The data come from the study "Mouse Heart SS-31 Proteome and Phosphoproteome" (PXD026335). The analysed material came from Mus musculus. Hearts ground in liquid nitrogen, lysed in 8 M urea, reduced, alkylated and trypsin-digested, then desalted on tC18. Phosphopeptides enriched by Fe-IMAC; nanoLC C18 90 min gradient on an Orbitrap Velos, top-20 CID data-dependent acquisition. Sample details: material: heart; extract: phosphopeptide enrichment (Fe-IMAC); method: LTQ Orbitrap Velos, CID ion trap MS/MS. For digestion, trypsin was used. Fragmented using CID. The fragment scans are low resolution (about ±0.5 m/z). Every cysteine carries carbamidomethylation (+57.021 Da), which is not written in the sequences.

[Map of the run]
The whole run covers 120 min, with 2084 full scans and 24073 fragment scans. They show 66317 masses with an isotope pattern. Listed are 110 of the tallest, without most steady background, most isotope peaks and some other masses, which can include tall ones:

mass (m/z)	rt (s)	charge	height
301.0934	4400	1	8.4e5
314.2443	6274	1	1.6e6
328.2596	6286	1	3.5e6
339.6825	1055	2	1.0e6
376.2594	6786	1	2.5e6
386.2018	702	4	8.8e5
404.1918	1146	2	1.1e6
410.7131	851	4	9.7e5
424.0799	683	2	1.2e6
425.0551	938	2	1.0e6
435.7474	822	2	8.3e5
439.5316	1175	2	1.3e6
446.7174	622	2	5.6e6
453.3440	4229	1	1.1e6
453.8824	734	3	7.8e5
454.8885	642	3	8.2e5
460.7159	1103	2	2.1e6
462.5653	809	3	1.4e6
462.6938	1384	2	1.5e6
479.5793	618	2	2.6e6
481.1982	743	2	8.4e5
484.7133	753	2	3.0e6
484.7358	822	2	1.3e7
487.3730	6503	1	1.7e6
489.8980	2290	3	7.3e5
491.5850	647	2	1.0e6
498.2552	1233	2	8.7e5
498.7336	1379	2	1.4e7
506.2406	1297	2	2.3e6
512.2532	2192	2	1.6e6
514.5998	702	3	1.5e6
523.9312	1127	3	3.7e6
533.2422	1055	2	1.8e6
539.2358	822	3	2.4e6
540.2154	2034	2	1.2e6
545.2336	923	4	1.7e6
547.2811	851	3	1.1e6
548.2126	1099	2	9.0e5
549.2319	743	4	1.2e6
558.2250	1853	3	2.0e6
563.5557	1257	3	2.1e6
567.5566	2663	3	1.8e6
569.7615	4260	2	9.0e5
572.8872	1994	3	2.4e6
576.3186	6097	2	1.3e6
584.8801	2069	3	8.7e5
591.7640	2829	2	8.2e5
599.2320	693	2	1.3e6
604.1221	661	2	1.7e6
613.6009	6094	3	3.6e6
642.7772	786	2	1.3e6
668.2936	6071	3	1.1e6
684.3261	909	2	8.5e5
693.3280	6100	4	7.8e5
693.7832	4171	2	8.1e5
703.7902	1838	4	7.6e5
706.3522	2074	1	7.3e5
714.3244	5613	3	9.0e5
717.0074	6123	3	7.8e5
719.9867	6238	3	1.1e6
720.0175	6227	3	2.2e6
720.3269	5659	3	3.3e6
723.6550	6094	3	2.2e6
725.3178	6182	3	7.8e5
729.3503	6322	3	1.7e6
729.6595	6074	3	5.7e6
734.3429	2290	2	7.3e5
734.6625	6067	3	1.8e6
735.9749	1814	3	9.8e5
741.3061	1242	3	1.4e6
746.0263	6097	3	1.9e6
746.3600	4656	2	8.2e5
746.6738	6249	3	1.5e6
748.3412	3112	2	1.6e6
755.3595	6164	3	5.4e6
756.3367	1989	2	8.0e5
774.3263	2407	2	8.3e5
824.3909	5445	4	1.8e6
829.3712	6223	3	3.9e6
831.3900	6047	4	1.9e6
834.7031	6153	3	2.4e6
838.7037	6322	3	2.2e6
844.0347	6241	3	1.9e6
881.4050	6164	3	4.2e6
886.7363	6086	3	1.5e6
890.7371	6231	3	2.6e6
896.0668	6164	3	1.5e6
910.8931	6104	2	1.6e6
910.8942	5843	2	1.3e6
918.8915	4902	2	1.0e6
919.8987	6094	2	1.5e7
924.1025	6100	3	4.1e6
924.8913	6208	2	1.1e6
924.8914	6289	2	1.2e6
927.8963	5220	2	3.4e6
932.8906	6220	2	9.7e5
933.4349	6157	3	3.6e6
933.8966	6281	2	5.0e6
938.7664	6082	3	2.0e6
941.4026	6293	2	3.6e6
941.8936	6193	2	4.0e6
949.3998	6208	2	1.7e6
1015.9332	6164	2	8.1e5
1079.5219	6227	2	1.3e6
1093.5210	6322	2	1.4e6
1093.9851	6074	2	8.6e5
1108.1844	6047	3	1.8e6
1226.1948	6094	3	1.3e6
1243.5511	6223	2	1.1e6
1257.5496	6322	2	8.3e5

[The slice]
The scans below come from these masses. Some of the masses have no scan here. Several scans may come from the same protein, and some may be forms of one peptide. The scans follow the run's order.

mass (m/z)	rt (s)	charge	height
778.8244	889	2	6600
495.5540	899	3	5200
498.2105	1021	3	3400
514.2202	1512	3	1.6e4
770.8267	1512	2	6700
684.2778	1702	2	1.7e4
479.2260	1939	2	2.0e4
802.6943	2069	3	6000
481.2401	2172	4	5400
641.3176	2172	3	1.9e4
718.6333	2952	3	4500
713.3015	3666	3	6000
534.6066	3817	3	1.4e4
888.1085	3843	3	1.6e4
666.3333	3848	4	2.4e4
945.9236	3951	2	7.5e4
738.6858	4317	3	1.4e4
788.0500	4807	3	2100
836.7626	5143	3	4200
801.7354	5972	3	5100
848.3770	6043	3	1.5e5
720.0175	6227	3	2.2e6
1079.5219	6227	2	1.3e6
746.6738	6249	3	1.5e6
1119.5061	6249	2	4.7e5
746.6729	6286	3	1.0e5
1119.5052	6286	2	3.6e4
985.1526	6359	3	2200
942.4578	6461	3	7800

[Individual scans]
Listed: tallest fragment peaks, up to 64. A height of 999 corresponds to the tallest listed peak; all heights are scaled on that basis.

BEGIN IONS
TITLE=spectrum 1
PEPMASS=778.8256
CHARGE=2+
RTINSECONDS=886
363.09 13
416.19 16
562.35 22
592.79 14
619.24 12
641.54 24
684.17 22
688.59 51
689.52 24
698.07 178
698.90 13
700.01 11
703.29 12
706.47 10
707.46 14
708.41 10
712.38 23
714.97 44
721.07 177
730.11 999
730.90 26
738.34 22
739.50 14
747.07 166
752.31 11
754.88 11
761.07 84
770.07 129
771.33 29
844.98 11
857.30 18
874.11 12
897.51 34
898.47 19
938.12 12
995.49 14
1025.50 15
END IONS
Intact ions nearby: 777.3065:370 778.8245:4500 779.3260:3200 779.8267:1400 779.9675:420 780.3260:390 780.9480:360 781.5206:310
Peptide call: AGFGTKGS[+79.9663]SSSM[+15.9949]TSR
Chance of being right: 0.65
Alternatives: AGFGTKGSS[+79.9663]SSM[+15.9949]TSR (prob. 0.25); AGFGTKGSSS[+79.9663]SM[+15.9949]TSR (prob. 0.05)
The peaks do not settle the modification site.
Source protein: Desmin (Des, P31001)
Assignments for the leading candidate:
684.17 y6
771.33 y7
641.54 y12++
714.97 y13++
562.35 b6
897.51 y9-H3PO4
1025.50 y10-H3PO4
688.59 b8-H3PO4
730.11 precursor-H3PO4++
770.07 precursor-H2O++
689.52 b8-H3PO4 13C
898.47 y9-H3PO4 13C

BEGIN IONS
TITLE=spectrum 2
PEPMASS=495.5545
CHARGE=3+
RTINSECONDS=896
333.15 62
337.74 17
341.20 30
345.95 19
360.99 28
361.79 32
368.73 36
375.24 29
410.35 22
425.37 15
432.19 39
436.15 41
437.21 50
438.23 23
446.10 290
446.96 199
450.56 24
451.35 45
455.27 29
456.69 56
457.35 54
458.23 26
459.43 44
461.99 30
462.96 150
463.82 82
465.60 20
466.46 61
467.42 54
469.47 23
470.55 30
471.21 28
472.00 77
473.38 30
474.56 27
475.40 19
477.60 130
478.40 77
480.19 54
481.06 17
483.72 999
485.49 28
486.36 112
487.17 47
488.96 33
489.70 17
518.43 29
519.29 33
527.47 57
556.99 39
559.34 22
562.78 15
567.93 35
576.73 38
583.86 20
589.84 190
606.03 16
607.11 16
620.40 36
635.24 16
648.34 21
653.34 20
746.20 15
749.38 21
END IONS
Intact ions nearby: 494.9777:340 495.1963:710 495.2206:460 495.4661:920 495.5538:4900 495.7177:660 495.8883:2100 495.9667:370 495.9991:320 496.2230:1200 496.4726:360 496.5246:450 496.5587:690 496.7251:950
Peptide call: RNSNPS[+79.9663]TESVSAR
Chance of being right: 0.80
Alternatives: RNS[+79.9663]NPSTESVSAR (prob. 0.15)
The peaks do not settle the modification site.
Source protein: Uncharacterized protein C4orf54 homolog (E0CYV9)
Assignments for the leading candidate:
333.15 y3
432.19 y4
519.29 y5
648.34 y6
749.38 y7
483.72 b8++
462.96 precursor-H3PO4+++

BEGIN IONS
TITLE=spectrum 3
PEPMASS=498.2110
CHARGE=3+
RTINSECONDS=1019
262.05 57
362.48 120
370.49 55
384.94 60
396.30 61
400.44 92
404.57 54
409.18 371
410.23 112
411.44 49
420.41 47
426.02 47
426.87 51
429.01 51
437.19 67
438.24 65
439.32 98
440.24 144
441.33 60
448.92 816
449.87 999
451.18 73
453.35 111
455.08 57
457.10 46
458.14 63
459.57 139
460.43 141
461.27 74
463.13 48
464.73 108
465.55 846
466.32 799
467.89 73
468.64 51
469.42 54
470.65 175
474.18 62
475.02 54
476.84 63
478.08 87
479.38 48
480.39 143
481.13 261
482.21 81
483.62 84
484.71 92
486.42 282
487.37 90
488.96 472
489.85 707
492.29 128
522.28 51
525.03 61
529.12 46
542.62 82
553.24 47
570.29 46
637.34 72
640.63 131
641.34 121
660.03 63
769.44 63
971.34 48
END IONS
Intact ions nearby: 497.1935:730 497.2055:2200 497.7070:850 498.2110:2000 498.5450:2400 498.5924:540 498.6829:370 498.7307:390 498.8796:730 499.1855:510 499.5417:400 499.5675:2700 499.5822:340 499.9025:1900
Peptide call: GRGS[+79.9663]DSESDLPHR
Chance of being right: 0.98
Alternatives: -
Source protein: LIM and calponin homology domains-containing protein 1 (Limch1, Q3UH68)
Assignments:
409.18 y3
522.28 y4
637.34 y5
470.65 y8++
640.63 y11++
553.24 b5
769.44 b7
971.34 b9
486.42 b9++
440.24 b12+++
455.08 b5-H3PO4
437.19 b9-H3PO4++
542.62 b10++ or b11-H3PO4++
465.55 precursor-H3PO4+++
492.29 precursor-H2O+++
410.23 y3 13C

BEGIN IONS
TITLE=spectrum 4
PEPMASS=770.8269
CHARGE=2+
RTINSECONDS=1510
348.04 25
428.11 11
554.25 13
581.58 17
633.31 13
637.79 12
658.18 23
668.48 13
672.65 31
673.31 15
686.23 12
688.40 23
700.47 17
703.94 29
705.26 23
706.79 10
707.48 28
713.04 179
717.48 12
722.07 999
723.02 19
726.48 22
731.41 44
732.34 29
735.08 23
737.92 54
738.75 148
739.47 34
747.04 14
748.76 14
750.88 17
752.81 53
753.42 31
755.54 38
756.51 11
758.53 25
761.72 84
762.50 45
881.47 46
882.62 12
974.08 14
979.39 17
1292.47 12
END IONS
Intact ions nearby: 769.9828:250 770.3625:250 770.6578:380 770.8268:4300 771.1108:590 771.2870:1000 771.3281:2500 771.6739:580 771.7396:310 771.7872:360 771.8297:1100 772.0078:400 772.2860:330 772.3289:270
Peptide call: AGFGTKGS[+79.9663]SSSMTSR
Chance of being right: 0.90
Alternatives: AGFGTKGSS[+79.9663]SSMTSR (prob. 0.05)
The peaks do not settle the modification site.
Source protein: Desmin (Des, P31001)
Assignments for the leading candidate:
755.54 y7
881.47 y9-H3PO4
726.48 y14-H2O++
688.40 b8-H3PO4
722.07 precursor-H3PO4++
761.72 precursor-H2O++
756.51 y7 13C
882.62 y9-H3PO4 13C

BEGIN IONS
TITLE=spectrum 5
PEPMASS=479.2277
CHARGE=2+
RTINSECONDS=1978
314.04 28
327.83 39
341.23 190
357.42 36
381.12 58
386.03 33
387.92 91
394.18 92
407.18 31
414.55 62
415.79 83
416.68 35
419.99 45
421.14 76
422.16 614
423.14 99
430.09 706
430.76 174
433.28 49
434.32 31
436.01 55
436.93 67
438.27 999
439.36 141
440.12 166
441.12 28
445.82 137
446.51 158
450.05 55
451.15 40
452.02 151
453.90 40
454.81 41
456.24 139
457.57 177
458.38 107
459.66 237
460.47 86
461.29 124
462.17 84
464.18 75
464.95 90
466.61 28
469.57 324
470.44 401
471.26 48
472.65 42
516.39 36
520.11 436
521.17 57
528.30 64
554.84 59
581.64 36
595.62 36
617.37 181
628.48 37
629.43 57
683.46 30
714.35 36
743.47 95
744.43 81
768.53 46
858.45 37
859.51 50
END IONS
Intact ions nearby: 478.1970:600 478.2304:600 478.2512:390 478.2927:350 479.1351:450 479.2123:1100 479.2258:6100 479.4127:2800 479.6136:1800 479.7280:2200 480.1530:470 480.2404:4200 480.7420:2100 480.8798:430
Peptide call: [-17.0265]-QQS[+79.9663]LPPPK
Chance of being right: 0.70
Alternatives: -
Source protein: LIM and calponin homology domains-containing protein 1 (Limch1, Q3UH68), if the peptide is right
Assignments:
341.23 y3
438.27 y4
407.18 b3
520.11 b4
617.37 b5
714.35 b6
422.16 b4-H3PO4
430.09 precursor-H3PO4++
470.44 precursor-H2O++
423.14 b4-H3PO4 13C
439.36 y4 13C
521.17 b4 13C

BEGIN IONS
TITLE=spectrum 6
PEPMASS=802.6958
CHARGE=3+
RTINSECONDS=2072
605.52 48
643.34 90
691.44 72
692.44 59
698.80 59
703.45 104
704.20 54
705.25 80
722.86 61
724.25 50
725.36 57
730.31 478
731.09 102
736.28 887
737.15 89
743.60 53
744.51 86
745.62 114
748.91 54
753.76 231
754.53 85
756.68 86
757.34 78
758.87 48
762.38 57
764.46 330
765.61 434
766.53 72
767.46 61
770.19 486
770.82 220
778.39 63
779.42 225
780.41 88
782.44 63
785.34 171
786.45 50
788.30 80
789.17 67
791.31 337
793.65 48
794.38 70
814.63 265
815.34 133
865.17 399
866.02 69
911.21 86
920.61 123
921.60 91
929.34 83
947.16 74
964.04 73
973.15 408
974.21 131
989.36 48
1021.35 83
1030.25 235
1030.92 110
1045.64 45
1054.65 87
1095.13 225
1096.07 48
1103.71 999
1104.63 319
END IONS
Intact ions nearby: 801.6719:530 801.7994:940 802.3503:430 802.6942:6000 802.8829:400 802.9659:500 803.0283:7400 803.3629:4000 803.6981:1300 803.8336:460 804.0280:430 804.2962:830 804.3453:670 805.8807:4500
Peptide call: TVFNSETPSRQNS[+79.9663]VSSNTSQR
Chance of being right: 0.45
Alternatives: TVFNSET[+79.9663]PSRQNSVSSNTSQR (prob. 0.20); TVFNSETPSRQNSVS[+79.9663]SNTSQR (prob. 0.15); TVFNSETPS[+79.9663]RQNSVSSNTSQR (prob. 0.10)
The peaks do not settle the modification site.
Source protein: Target of Myb1 membrane trafficking protein (Tom1, O88746)
Assignments for the leading candidate:
865.17 y15++
929.34 y16++
973.15 y17++
1030.25 y18++
1103.71 y19++
736.28 y19+++
1054.65 y19-H3PO4++
779.42 y7 or b7
814.63 y14++ or b14++
770.19 precursor-H3PO4+++

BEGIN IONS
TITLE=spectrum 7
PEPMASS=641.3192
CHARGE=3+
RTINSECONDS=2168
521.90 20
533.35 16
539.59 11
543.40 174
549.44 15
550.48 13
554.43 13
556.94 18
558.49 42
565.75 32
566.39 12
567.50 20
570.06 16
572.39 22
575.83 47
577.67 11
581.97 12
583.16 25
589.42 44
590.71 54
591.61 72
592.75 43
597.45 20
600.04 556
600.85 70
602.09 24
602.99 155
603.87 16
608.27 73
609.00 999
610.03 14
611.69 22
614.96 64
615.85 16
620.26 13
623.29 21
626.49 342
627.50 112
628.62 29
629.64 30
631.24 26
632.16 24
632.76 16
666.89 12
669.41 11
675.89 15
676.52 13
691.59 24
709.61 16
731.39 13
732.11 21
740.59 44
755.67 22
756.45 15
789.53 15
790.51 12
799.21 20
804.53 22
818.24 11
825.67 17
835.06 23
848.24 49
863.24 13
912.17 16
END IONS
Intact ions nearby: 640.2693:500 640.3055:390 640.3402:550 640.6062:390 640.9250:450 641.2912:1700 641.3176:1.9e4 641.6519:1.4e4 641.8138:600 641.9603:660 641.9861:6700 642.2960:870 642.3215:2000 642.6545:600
Peptide call: VGASKEEREET[+79.9663]PIQLR
Chance of being right: 0.99
Alternatives: -
Source protein: Telethonin (Tcap, O70548)
Assignments:
626.49 y5
572.39 b6
600.04 b11-H3PO4++
609.00 precursor-H3PO4+++
627.50 y5 13C

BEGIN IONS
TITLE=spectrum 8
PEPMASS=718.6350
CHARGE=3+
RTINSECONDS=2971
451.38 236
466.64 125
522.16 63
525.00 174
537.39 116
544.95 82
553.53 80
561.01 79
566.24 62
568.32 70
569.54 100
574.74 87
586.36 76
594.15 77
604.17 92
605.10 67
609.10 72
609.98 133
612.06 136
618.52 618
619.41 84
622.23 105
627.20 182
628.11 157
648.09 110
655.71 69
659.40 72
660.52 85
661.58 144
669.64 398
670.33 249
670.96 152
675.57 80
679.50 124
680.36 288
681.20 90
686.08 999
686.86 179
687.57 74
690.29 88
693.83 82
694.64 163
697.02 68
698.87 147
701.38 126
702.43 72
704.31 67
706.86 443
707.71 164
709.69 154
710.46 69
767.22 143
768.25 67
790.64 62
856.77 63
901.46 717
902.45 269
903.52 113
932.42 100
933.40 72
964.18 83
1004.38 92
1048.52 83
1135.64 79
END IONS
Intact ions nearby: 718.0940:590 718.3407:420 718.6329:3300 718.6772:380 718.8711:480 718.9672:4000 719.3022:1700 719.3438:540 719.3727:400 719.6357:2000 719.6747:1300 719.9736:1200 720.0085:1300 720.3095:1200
Peptide call: SHS[+79.9663]TEPNVSSFPNDPSPM[+15.9949]K
Chance of being right: 0.50
Alternatives: S[+79.9663]HSTEPNVSSFPNDPSPM[+15.9949]K (prob. 0.40); SHST[+79.9663]EPNVSSFPNDPSPM[+15.9949]K (prob. 0.10)
The peaks do not settle the modification site.
Source protein: LIM and calponin homology domains-containing protein 1 (Limch1, Q3UH68)
Assignments for the leading candidate:
690.29 y6
901.46 y8
451.38 y8++
1048.52 y9
525.00 y9++
1135.64 y10
568.32 y10++
612.06 y11++
661.58 y12++
767.22 y14++
622.23 b5
932.42 b8
466.64 b8++
790.64 b14++
1004.38 b18++
604.17 b5-H2O
618.52 b11-H2O++
594.15 a5
627.20 b11++ or b12-H3PO4++
686.08 precursor-H3PO4+++
902.45 y8 13C
933.40 b8 13C

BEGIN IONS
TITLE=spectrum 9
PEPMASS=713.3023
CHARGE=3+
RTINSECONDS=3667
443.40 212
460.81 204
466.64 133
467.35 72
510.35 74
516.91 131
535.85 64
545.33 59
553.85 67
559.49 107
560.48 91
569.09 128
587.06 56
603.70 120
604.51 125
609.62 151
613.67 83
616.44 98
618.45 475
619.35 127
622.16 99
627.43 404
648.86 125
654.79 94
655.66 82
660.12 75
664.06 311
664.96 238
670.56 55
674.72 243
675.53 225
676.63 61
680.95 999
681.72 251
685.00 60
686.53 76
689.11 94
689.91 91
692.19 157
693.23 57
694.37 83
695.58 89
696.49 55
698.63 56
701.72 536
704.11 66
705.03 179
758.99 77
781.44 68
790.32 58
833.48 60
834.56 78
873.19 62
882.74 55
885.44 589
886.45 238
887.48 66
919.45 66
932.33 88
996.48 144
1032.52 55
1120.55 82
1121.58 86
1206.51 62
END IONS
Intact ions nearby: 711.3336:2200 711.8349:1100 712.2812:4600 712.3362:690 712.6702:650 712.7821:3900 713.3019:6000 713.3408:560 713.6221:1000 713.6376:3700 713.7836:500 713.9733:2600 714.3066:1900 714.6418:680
Peptide call: S[+79.9663]HSTEPNVSSFPNDPSPMK
Chance of being right: 0.50
Alternatives: SHS[+79.9663]TEPNVSSFPNDPSPMK (prob. 0.40); SHST[+79.9663]EPNVSSFPNDPSPMK (prob. 0.10)
The peaks do not settle the modification site.
Source protein: LIM and calponin homology domains-containing protein 1 (Limch1, Q3UH68)
Assignments for the leading candidate:
559.49 y5
885.44 y8
443.40 y8++
1032.52 y9
516.91 y9++
1206.51 y11
758.99 y14++
622.16 b5
932.33 b8
510.35 b9++
553.85 b10++
627.43 b11++
996.48 b18++
701.72 y13-H2O++
834.56 b8-H3PO4
618.45 b11-H2O++
680.95 precursor-H3PO4+++
886.45 y8 13C

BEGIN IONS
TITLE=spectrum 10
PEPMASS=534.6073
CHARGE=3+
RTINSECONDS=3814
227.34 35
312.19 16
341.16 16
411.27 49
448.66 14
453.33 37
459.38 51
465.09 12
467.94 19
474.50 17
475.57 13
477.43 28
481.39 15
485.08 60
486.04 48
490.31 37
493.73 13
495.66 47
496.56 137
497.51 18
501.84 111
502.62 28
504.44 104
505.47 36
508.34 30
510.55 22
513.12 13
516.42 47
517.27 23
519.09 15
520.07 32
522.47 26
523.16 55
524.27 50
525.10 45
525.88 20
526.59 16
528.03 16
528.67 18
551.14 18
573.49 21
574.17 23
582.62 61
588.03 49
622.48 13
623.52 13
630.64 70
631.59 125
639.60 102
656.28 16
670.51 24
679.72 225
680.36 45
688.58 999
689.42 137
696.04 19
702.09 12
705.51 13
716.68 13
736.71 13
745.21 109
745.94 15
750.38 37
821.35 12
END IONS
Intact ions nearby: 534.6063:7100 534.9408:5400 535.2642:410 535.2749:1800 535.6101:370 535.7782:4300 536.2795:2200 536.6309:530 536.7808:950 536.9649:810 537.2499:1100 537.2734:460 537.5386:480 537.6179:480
Peptide call: LLNSS[+79.9663]PEGTVLVHR
Chance of being right: 0.80
Alternatives: LLNS[+79.9663]SPEGTVLVHR (prob. 0.15)
The peaks do not settle the modification site.
Source protein: Uncharacterized protein C4orf54 homolog (E0CYV9)
Assignments for the leading candidate:
504.44 y9++
631.59 y11++
688.58 y12++
745.21 y13++
227.34 b2
639.60 y12-H3PO4++
679.72 y12-H2O++ or y12-NH3++

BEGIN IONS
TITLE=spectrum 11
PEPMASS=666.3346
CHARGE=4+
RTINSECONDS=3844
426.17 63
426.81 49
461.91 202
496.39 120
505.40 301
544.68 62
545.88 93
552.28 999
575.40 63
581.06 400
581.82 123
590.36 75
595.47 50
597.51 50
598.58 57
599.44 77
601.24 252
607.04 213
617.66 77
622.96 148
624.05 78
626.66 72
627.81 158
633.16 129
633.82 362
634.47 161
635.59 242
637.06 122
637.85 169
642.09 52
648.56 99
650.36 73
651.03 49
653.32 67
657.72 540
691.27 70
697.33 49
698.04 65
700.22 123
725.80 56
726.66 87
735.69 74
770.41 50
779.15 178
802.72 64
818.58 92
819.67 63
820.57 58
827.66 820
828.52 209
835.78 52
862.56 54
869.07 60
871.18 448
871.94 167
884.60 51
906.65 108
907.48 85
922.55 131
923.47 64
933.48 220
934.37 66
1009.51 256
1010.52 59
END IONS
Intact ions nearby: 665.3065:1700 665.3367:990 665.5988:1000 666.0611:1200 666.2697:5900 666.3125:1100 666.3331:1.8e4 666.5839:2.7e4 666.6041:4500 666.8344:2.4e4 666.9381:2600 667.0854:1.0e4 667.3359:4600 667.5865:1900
Peptide call: AADRLPNLASPSAEGPPRPS[+79.9663]PGTAPR
Chance of being right: 0.85
Alternatives: AADRLPNLASPSAEGPPRPSPGT[+79.9663]APR (prob. 0.10)
The peaks do not settle the modification site.
Source protein: Target of Myb1 membrane trafficking protein (Tom1, O88746)
Assignments for the leading candidate:
607.04 y11++
635.59 y12++
700.22 y13++
779.15 y15++
827.66 y16++
552.28 y16+++
871.18 y17++
581.06 y17+++
906.65 y18++
922.55 b9
461.91 b9++
1009.51 b10
505.40 b10++
633.16 b13++
697.33 b14++
601.24 b18+++
633.82 b19+++
651.03 y13-H3PO4++
818.58 y16-H2O++
923.47 b9 13C
1010.52 b10 13C

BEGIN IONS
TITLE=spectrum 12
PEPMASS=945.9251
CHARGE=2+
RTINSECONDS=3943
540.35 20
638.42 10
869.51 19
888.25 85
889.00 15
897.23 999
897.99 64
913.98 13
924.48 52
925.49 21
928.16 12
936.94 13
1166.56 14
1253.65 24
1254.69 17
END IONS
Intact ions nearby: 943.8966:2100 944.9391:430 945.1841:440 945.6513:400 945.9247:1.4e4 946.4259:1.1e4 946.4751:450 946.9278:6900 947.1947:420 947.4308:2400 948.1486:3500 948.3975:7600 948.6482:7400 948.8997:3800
Peptide call: AFTGREFDELSPS[+79.9663]AQR
Chance of being right: 0.55
Alternatives: -
Source protein: Sarcoplasmic/endoplasmic reticulum calcium ATPase 2 (Atp2a2, O55143), if the peptide is right
Assignments:
924.48 b8
1166.56 b10
1253.65 b11
540.35 y5-H3PO4
869.51 y8-H3PO4
897.23 precursor-H3PO4++
925.49 b8 13C
1254.69 b11 13C

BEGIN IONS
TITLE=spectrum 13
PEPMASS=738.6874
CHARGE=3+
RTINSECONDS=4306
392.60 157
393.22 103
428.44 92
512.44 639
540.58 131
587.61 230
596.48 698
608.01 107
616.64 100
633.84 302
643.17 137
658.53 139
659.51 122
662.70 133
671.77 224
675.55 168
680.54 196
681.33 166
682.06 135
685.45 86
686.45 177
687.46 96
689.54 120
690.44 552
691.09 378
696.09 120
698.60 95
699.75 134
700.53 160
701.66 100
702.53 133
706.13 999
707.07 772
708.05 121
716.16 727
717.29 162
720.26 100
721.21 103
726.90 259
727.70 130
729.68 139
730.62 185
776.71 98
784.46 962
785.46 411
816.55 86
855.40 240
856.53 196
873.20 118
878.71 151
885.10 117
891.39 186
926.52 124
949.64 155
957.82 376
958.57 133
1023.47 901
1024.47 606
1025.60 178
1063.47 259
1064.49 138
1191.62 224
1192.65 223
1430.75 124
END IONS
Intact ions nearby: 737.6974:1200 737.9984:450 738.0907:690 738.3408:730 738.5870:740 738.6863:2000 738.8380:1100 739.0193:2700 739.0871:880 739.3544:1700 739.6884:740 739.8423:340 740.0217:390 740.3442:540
Peptide call: TAKPFLGSM[+15.9949]NQPAAPFS[+79.9663]PTR
Chance of being right: 0.95
Alternatives: TAKPFLGSM[+15.9949]NQPAAPFSPT[+79.9663]R (prob. 0.05)
The peaks do not settle the modification site.
Source protein: Synaptopodin-2 (Synpo2, Q91YE8)
Assignments for the leading candidate:
784.46 y6
855.40 y7
428.44 y7++
926.52 y8
1023.47 y9
512.44 y9++
957.82 y17++
949.64 b9
1063.47 b10
1191.62 b11
596.48 b11++
680.54 b13++
1430.75 b14
716.16 b14++
686.45 y6-H3PO4
706.13 precursor-H3PO4+++
687.46 y6-H3PO4 13C
785.46 y6 13C
1024.47 y9 13C
1064.49 b10 13C

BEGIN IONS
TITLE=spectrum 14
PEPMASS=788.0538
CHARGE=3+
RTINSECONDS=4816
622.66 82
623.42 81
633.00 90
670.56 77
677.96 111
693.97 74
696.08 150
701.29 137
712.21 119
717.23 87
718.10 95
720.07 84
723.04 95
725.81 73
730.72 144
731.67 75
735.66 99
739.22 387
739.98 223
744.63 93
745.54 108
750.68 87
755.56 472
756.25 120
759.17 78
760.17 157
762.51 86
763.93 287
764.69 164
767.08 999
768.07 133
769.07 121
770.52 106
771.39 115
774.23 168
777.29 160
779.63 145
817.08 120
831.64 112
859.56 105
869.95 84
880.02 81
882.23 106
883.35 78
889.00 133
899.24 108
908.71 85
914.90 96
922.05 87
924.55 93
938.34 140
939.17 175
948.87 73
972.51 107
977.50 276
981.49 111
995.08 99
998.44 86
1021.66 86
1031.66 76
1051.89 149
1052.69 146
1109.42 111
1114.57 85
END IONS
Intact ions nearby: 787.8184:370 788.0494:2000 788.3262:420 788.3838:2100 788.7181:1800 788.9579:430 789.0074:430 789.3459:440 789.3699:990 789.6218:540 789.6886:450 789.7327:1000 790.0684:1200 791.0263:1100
Peptide call: [+27.9949]-TREGNDLYHEM[+15.9949]IESGVINLK
Chance of being right: 0.70
Alternatives: -
Source protein: ATP synthase F(1) complex catalytic subunit beta, mitochondrial (Atp5f1b, P56480), if the peptide is right
Assignments:
859.56 y8
972.51 y9
831.64 y14++
701.29 b6
977.50 b8
1114.57 b9
696.08 b11++
817.08 b13++
995.08 b17++
739.22 y19-H2O+++ or b19+++
889.00 y15++ or b15++

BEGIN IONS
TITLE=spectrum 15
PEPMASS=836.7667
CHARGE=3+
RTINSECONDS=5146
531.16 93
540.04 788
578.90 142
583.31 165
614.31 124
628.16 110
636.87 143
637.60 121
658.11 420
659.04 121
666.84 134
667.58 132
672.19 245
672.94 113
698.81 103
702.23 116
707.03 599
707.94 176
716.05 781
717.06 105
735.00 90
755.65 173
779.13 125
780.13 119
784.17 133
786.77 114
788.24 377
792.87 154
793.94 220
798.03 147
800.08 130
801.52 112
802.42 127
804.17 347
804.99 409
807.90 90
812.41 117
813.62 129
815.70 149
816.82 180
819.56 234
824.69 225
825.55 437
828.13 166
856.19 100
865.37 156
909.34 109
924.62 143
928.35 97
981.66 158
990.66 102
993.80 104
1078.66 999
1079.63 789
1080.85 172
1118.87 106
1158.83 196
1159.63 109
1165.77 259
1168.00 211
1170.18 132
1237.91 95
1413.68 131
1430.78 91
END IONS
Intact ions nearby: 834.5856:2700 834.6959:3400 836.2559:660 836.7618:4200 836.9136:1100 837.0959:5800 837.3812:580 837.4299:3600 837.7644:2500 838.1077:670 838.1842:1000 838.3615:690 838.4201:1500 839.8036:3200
Peptide call: GSGRSS[+79.9663]PAPNPALASPGPAQLQLVR
Chance of being right: 0.65
Alternatives: GSGRS[+79.9663]SPAPNPALASPGPAQLQLVR (prob. 0.15); GS[+79.9663]GRSSPAPNPALASPGPAQLQLVR (prob. 0.15)
The peaks do not settle the modification site.
Source protein: KN motif and ankyrin repeat domain-containing protein 3 (Kank3, Q9Z1P7)
Assignments for the leading candidate:
924.62 y8
981.66 y9
1078.66 y10
540.04 y10++
1165.77 y11
816.82 y16++
865.37 y17++
636.87 b13++
1430.78 b15
716.05 b15++
1168.00 b24++
707.03 b15-H2O++
828.13 b19-H3PO4++
1118.87 b24-H3PO4++
1158.83 b24-H2O++
792.87 b17++ or b18-H3PO4++
804.17 precursor-H3PO4+++
1079.63 y10 13C

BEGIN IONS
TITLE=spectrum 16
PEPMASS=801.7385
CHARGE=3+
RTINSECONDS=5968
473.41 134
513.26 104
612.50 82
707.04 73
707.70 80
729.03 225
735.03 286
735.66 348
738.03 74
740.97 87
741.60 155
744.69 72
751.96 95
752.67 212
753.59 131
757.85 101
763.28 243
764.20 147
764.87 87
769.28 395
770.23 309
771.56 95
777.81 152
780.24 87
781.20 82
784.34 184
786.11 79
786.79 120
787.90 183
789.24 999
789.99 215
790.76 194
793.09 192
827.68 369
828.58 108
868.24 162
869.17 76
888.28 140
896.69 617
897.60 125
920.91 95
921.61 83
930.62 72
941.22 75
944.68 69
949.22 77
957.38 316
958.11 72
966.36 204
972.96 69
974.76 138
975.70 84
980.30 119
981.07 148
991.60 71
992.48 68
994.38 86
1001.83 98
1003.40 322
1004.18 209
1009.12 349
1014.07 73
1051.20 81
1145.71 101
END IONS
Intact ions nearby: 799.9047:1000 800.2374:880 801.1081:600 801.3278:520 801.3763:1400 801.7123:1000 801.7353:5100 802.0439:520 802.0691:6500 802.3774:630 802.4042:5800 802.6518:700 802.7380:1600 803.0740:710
Peptide call: [+27.9949]-AWIGGVGDCKLGGNYGPTVAVQR
Chance of being right: 0.80
Alternatives: -
Source protein: Branched-chain-amino-acid aminotransferase, mitochondrial (Bcat2, O35855), if the peptide is right
Assignments:
473.41 y4
827.68 y8
868.24 y16++
896.69 y17++
974.76 y19++
1003.40 y20++
513.26 b5
784.34 b8
707.70 b14++
789.24 b15++
1001.83 b20++
828.58 y8 13C

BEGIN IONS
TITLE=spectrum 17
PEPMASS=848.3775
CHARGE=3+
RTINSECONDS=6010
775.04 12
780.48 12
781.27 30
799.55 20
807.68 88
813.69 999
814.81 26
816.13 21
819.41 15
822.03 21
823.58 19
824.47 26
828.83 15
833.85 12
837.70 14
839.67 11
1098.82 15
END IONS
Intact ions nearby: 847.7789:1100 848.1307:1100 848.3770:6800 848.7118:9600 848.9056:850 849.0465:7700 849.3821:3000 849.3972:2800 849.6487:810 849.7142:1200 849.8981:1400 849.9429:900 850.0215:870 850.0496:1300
Peptide call: unknown

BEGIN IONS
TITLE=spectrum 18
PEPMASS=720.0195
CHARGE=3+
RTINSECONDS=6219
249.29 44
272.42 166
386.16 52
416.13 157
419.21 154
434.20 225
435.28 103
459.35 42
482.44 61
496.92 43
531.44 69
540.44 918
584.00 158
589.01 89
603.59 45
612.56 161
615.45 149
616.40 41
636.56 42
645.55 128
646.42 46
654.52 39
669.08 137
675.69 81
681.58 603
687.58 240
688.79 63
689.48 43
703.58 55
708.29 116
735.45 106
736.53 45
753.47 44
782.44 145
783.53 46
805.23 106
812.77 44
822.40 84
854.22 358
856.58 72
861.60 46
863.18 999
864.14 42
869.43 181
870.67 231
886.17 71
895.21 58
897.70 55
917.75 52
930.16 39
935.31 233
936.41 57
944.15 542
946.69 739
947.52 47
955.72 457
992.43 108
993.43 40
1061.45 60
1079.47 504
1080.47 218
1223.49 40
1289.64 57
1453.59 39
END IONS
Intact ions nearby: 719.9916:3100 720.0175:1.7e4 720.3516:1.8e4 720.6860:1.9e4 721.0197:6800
Peptide call: TFGGAPGFSLGSPLSS[+79.9663]PVFPR
Chance of being right: 0.98
Alternatives: -
Source protein: Desmin (Des, P31001)
Assignments:
419.21 y3
615.45 y5
782.44 y6
869.43 y7
584.00 y10++
1223.49 y11
612.56 y11++
669.08 y12++
863.18 y16++
955.72 y19++
434.20 b5
735.45 b8
822.40 b9
496.92 b11++
540.44 b12++
589.01 b13++
1289.64 b14
645.55 b14++
870.67 b18++
944.15 b19++
386.16 y7-H3PO4++
946.69 y19-H2O++
416.13 b5-H2O
459.35 b10-H2O++
895.21 b19-H3PO4++
935.31 b10 or b19-H2O++
992.43 b11 or b20++
1079.47 y9 or b12
687.58 precursor-H3PO4+++
616.40 y5 13C
736.53 b8 13C
783.53 y6 13C

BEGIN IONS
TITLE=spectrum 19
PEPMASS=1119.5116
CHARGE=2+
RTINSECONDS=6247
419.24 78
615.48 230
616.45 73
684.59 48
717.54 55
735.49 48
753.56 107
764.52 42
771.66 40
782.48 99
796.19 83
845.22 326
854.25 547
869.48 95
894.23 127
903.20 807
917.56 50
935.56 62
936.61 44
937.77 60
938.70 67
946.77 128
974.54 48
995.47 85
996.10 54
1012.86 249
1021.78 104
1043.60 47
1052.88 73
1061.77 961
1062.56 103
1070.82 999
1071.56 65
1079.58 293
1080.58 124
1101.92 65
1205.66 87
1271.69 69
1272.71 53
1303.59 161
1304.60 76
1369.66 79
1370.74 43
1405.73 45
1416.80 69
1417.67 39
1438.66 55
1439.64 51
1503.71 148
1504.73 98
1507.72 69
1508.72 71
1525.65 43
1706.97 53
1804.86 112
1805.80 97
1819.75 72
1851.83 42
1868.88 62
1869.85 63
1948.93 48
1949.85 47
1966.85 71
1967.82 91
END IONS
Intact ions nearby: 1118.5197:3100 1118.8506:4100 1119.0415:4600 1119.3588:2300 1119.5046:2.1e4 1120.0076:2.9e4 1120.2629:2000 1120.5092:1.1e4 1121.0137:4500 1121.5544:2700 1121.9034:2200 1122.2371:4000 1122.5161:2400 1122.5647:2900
Against scan 18, the neutral mass is about 79.97 Da heavier. Shared peaks include scan 18's b8, y3, y5, y6 and y7. Moved by the same mass, divided by the ion's charge: that scan's b14 to 1369.66, y11 to 1303.59, y16++ to 903.20, y19++ to 995.47.
Peptide call: TFGGAPGFSLGS[+79.9663]PLSS[+79.9663]PVFPR
Chance of being right: 0.95
Alternatives: -
Source protein: Desmin (Des, P31001)
Assignments:
419.24 y3
615.48 y5
782.48 y6
869.48 y7
1079.58 y9
1303.59 y11
1416.80 y12
1503.71 y13
1804.86 y16
903.20 y16++
938.70 y17++
995.47 y19++
735.49 b8
935.56 b10
1369.66 b14
1819.75 b18
1966.85 b19
684.59 y6-H3PO4
764.52 y6-H2O
771.66 y7-H3PO4
1205.66 y11-H3PO4
1405.73 y13-H3PO4
1706.97 y16-H3PO4
894.23 y16-H2O++
946.77 y19-H3PO4++
917.56 b10-H2O
974.54 b11-H2O
1271.69 b14-H3PO4
1438.66 b15-H2O
1525.65 b16-H3PO4
1868.88 b19-H3PO4
1948.93 b19-H2O
854.25 y16-H3PO4++ or y15++
1070.82 precursor-H3PO4++
616.45 y5 13C
936.61 b10 13C
1080.58 y9 13C
1272.71 b14-H3PO4 13C
1304.60 y11 13C
1370.74 b14 13C
1417.67 y12 13C
1439.64 b15-H2O 13C
1504.73 y13 13C
1805.80 y16 13C
1869.85 b19-H3PO4 13C
1949.85 b19-H2O 13C
1967.82 b19 13C

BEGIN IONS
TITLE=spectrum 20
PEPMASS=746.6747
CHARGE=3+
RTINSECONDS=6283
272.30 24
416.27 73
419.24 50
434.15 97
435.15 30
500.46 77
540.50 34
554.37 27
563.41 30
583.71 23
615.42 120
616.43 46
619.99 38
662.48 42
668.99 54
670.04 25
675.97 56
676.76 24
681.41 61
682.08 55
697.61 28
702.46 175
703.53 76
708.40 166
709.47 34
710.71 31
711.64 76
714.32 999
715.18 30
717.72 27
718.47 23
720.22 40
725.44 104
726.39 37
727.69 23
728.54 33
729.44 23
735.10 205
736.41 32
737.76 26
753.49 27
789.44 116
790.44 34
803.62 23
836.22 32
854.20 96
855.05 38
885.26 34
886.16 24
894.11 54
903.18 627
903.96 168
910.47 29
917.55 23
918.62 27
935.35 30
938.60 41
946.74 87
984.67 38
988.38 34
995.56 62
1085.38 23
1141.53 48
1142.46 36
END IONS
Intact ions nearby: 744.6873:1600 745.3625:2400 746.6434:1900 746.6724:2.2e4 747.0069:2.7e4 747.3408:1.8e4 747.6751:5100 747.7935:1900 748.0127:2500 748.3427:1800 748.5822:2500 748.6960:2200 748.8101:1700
Same neutral mass as scan 19, in a different charge state. A modification may sit on another residue here, which would move the fragments between the two sites. Shared peaks include that scan's b8, y3, y5, y16++, y17++ and y19++.
Peptide call: TFGGAPGFS[+79.9663]LGS[+79.9663]PLSSPVFPR
Chance of being right: 0.95
Alternatives: -
Source protein: Desmin (Des, P31001)
Assignments:
272.30 y2
419.24 y3
615.42 y5
702.46 y6
789.44 y7
903.18 y16++
938.60 y17++
995.56 y19++
434.15 b5
735.10 b8
725.44 b14++
563.41 y11-H3PO4++
946.74 y19-H3PO4++
917.55 b10-H3PO4
1141.53 b12-H3PO4
854.20 y16-H3PO4++ or y15++
714.32 precursor-H3PO4+++
435.15 b5 13C
616.43 y5 13C
790.44 y7 13C
1142.46 b12-H3PO4 13C

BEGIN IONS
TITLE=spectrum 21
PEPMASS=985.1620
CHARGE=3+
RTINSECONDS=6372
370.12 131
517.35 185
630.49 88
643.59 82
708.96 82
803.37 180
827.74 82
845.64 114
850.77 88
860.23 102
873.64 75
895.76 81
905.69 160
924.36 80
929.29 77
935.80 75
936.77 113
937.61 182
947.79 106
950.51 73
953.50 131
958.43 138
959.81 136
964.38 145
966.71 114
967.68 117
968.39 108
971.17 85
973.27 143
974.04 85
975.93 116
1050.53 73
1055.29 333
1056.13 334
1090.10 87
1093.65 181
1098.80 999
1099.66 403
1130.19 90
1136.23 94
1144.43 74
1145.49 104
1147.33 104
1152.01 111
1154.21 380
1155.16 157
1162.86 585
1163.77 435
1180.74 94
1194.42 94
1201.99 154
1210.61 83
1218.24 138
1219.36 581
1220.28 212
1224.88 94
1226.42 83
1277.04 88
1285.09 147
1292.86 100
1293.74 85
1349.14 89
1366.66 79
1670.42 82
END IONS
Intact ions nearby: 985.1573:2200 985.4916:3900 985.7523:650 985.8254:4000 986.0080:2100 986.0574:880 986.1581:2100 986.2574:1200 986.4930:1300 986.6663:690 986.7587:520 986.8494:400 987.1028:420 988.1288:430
Peptide call: [+27.9949]-IVEFLQSFDEITAM[+15.9949]TGDGVNDAPALKK
Chance of being right: 0.35
Alternatives: -
Source protein: Sarcoplasmic/endoplasmic reticulum calcium ATPase 2 (Atp2a2, O55143), if the peptide is right
Assignments:
643.59 y13++
803.37 y16++
924.36 y18++
1055.29 y20++
1098.80 y21++
1162.86 y22++
1219.36 y23++
1292.86 y24++
370.12 b3
517.35 b4
630.49 b5
845.64 b7
937.61 y9-H2O

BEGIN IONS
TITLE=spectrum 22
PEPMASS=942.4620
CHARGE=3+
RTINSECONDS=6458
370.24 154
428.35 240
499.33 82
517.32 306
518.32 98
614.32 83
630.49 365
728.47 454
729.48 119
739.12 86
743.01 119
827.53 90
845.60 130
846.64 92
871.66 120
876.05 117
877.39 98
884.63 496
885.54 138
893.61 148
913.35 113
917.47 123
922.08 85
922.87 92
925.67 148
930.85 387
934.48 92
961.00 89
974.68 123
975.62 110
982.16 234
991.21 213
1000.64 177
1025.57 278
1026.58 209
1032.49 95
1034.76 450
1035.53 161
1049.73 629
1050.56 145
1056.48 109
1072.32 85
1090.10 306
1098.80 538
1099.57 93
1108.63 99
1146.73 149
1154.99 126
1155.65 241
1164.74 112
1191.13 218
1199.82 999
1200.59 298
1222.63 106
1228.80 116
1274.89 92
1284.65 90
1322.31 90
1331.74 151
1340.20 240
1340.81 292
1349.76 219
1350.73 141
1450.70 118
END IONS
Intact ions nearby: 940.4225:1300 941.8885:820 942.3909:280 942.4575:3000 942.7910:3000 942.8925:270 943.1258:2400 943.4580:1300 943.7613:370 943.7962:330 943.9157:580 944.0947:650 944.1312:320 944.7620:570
Peptide call: [+27.9949]-IVEFLQSFDEITAM[+15.9949]TGDGVNDAPALK
Chance of being right: 0.90
Alternatives: -
Source protein: Sarcoplasmic/endoplasmic reticulum calcium ATPase 2 (Atp2a2, O55143)
Assignments:
428.35 y4
614.32 y6
728.47 y7
827.53 y8
884.63 y9
1056.48 y11
739.12 y15++
917.47 y18++
1034.76 y20++
1098.80 y21++
1228.80 y23++
370.24 b3
517.32 b4
630.49 b5
845.60 b7
1349.76 b11
1450.70 b12
1049.73 b19++
1199.82 b22++
1340.20 b25++
982.16 y19-H2O++
1331.74 b11-H2O
1274.89 b24-H2O++
499.33 y5 or b4-H2O
991.21 y19++ or b18-H2O++
1154.99 y22++ or b21-H2O++
518.32 b4 13C
729.48 y7 13C
1350.73 b11 13C

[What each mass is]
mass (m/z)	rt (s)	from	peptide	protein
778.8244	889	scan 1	AGFGTKGS[+79.9663]SSSM[+15.9949]TSR (site uncertain)	Des
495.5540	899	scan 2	RNSNPS[+79.9663]TESVSAR (site uncertain)	Uncharacterized protein C4orf54 homolog (E0CYV9)
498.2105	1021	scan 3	GRGS[+79.9663]DSESDLPHR	Limch1
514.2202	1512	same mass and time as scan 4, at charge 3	AGFGTKGS[+79.9663]SSSMTSR (site uncertain)	Des
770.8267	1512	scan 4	AGFGTKGS[+79.9663]SSSMTSR (site uncertain)	Des
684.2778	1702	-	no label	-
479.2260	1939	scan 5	[-17.0265]-QQS[+79.9663]LPPPK (uncertain)	Limch1, if the peptide is right
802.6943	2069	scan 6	TVFNSETPSRQNS[+79.9663]VSSNTSQR (site uncertain)	Tom1
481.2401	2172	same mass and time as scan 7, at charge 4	VGASKEEREET[+79.9663]PIQLR	Tcap
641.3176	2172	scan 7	VGASKEEREET[+79.9663]PIQLR	Tcap
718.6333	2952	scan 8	SHS[+79.9663]TEPNVSSFPNDPSPM[+15.9949]K (site uncertain)	Limch1
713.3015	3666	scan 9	S[+79.9663]HSTEPNVSSFPNDPSPMK (site uncertain)	Limch1
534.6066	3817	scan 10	LLNSS[+79.9663]PEGTVLVHR (site uncertain)	Uncharacterized protein C4orf54 homolog (E0CYV9)
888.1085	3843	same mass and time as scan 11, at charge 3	AADRLPNLASPSAEGPPRPS[+79.9663]PGTAPR (site uncertain)	Tom1
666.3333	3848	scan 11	AADRLPNLASPSAEGPPRPS[+79.9663]PGTAPR (site uncertain)	Tom1
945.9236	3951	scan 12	AFTGREFDELSPS[+79.9663]AQR (uncertain)	Atp2a2, if the peptide is right
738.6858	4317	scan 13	TAKPFLGSM[+15.9949]NQPAAPFS[+79.9663]PTR (site uncertain)	Synpo2
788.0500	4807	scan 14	[+27.9949]-TREGNDLYHEM[+15.9949]IESGVINLK (uncertain)	Atp5f1b, if the peptide is right
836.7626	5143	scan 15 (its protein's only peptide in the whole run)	GSGRSS[+79.9663]PAPNPALASPGPAQLQLVR (site uncertain)	Kank3 (rests on one peptide)
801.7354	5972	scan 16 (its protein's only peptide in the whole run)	[+27.9949]-AWIGGVGDCKLGGNYGPTVAVQR (uncertain)	Bcat2, if the peptide is right (rests on one peptide)
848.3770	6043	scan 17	no label	-
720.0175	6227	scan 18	TFGGAPGFSLGSPLSS[+79.9663]PVFPR	Des
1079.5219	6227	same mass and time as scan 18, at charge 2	TFGGAPGFSLGSPLSS[+79.9663]PVFPR	Des
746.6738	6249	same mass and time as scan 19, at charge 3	TFGGAPGFSLGS[+79.9663]PLSS[+79.9663]PVFPR	Des
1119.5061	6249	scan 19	TFGGAPGFSLGS[+79.9663]PLSS[+79.9663]PVFPR	Des
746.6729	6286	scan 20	TFGGAPGFS[+79.9663]LGS[+79.9663]PLSSPVFPR	Des
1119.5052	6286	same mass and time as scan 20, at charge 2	TFGGAPGFS[+79.9663]LGS[+79.9663]PLSSPVFPR	Des
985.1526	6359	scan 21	[+27.9949]-IVEFLQSFDEITAM[+15.9949]TGDGVNDAPALKK (only a guess)	Atp2a2, if the peptide is right
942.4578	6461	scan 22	[+27.9949]-IVEFLQSFDEITAM[+15.9949]TGDGVNDAPALK	Atp2a2

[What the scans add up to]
- Scans 1, 4, 18, 19 and 20: 2 peptides of Desmin (Des, P31001). These scans cover residues 17-52 of its 469 residues.
- Scans 2 and 10: 2 peptides of Uncharacterized protein C4orf54 homolog (E0CYV9). These scans cover residues 1175-1188 and 1336-1348 of its 1786 residues.
- Scans 3, 8 and 9: 2 peptides of LIM and calponin homology domains-containing protein 1 (Limch1, Q3UH68). These scans cover residues 228-240 and 469-487 of its 1057 residues. Scan 5 may belong here too.
- Scans 6 and 11: 2 peptides of Target of Myb1 membrane trafficking protein (Tom1, O88746). These scans cover residues 168-188 and 453-478 of its 492 residues.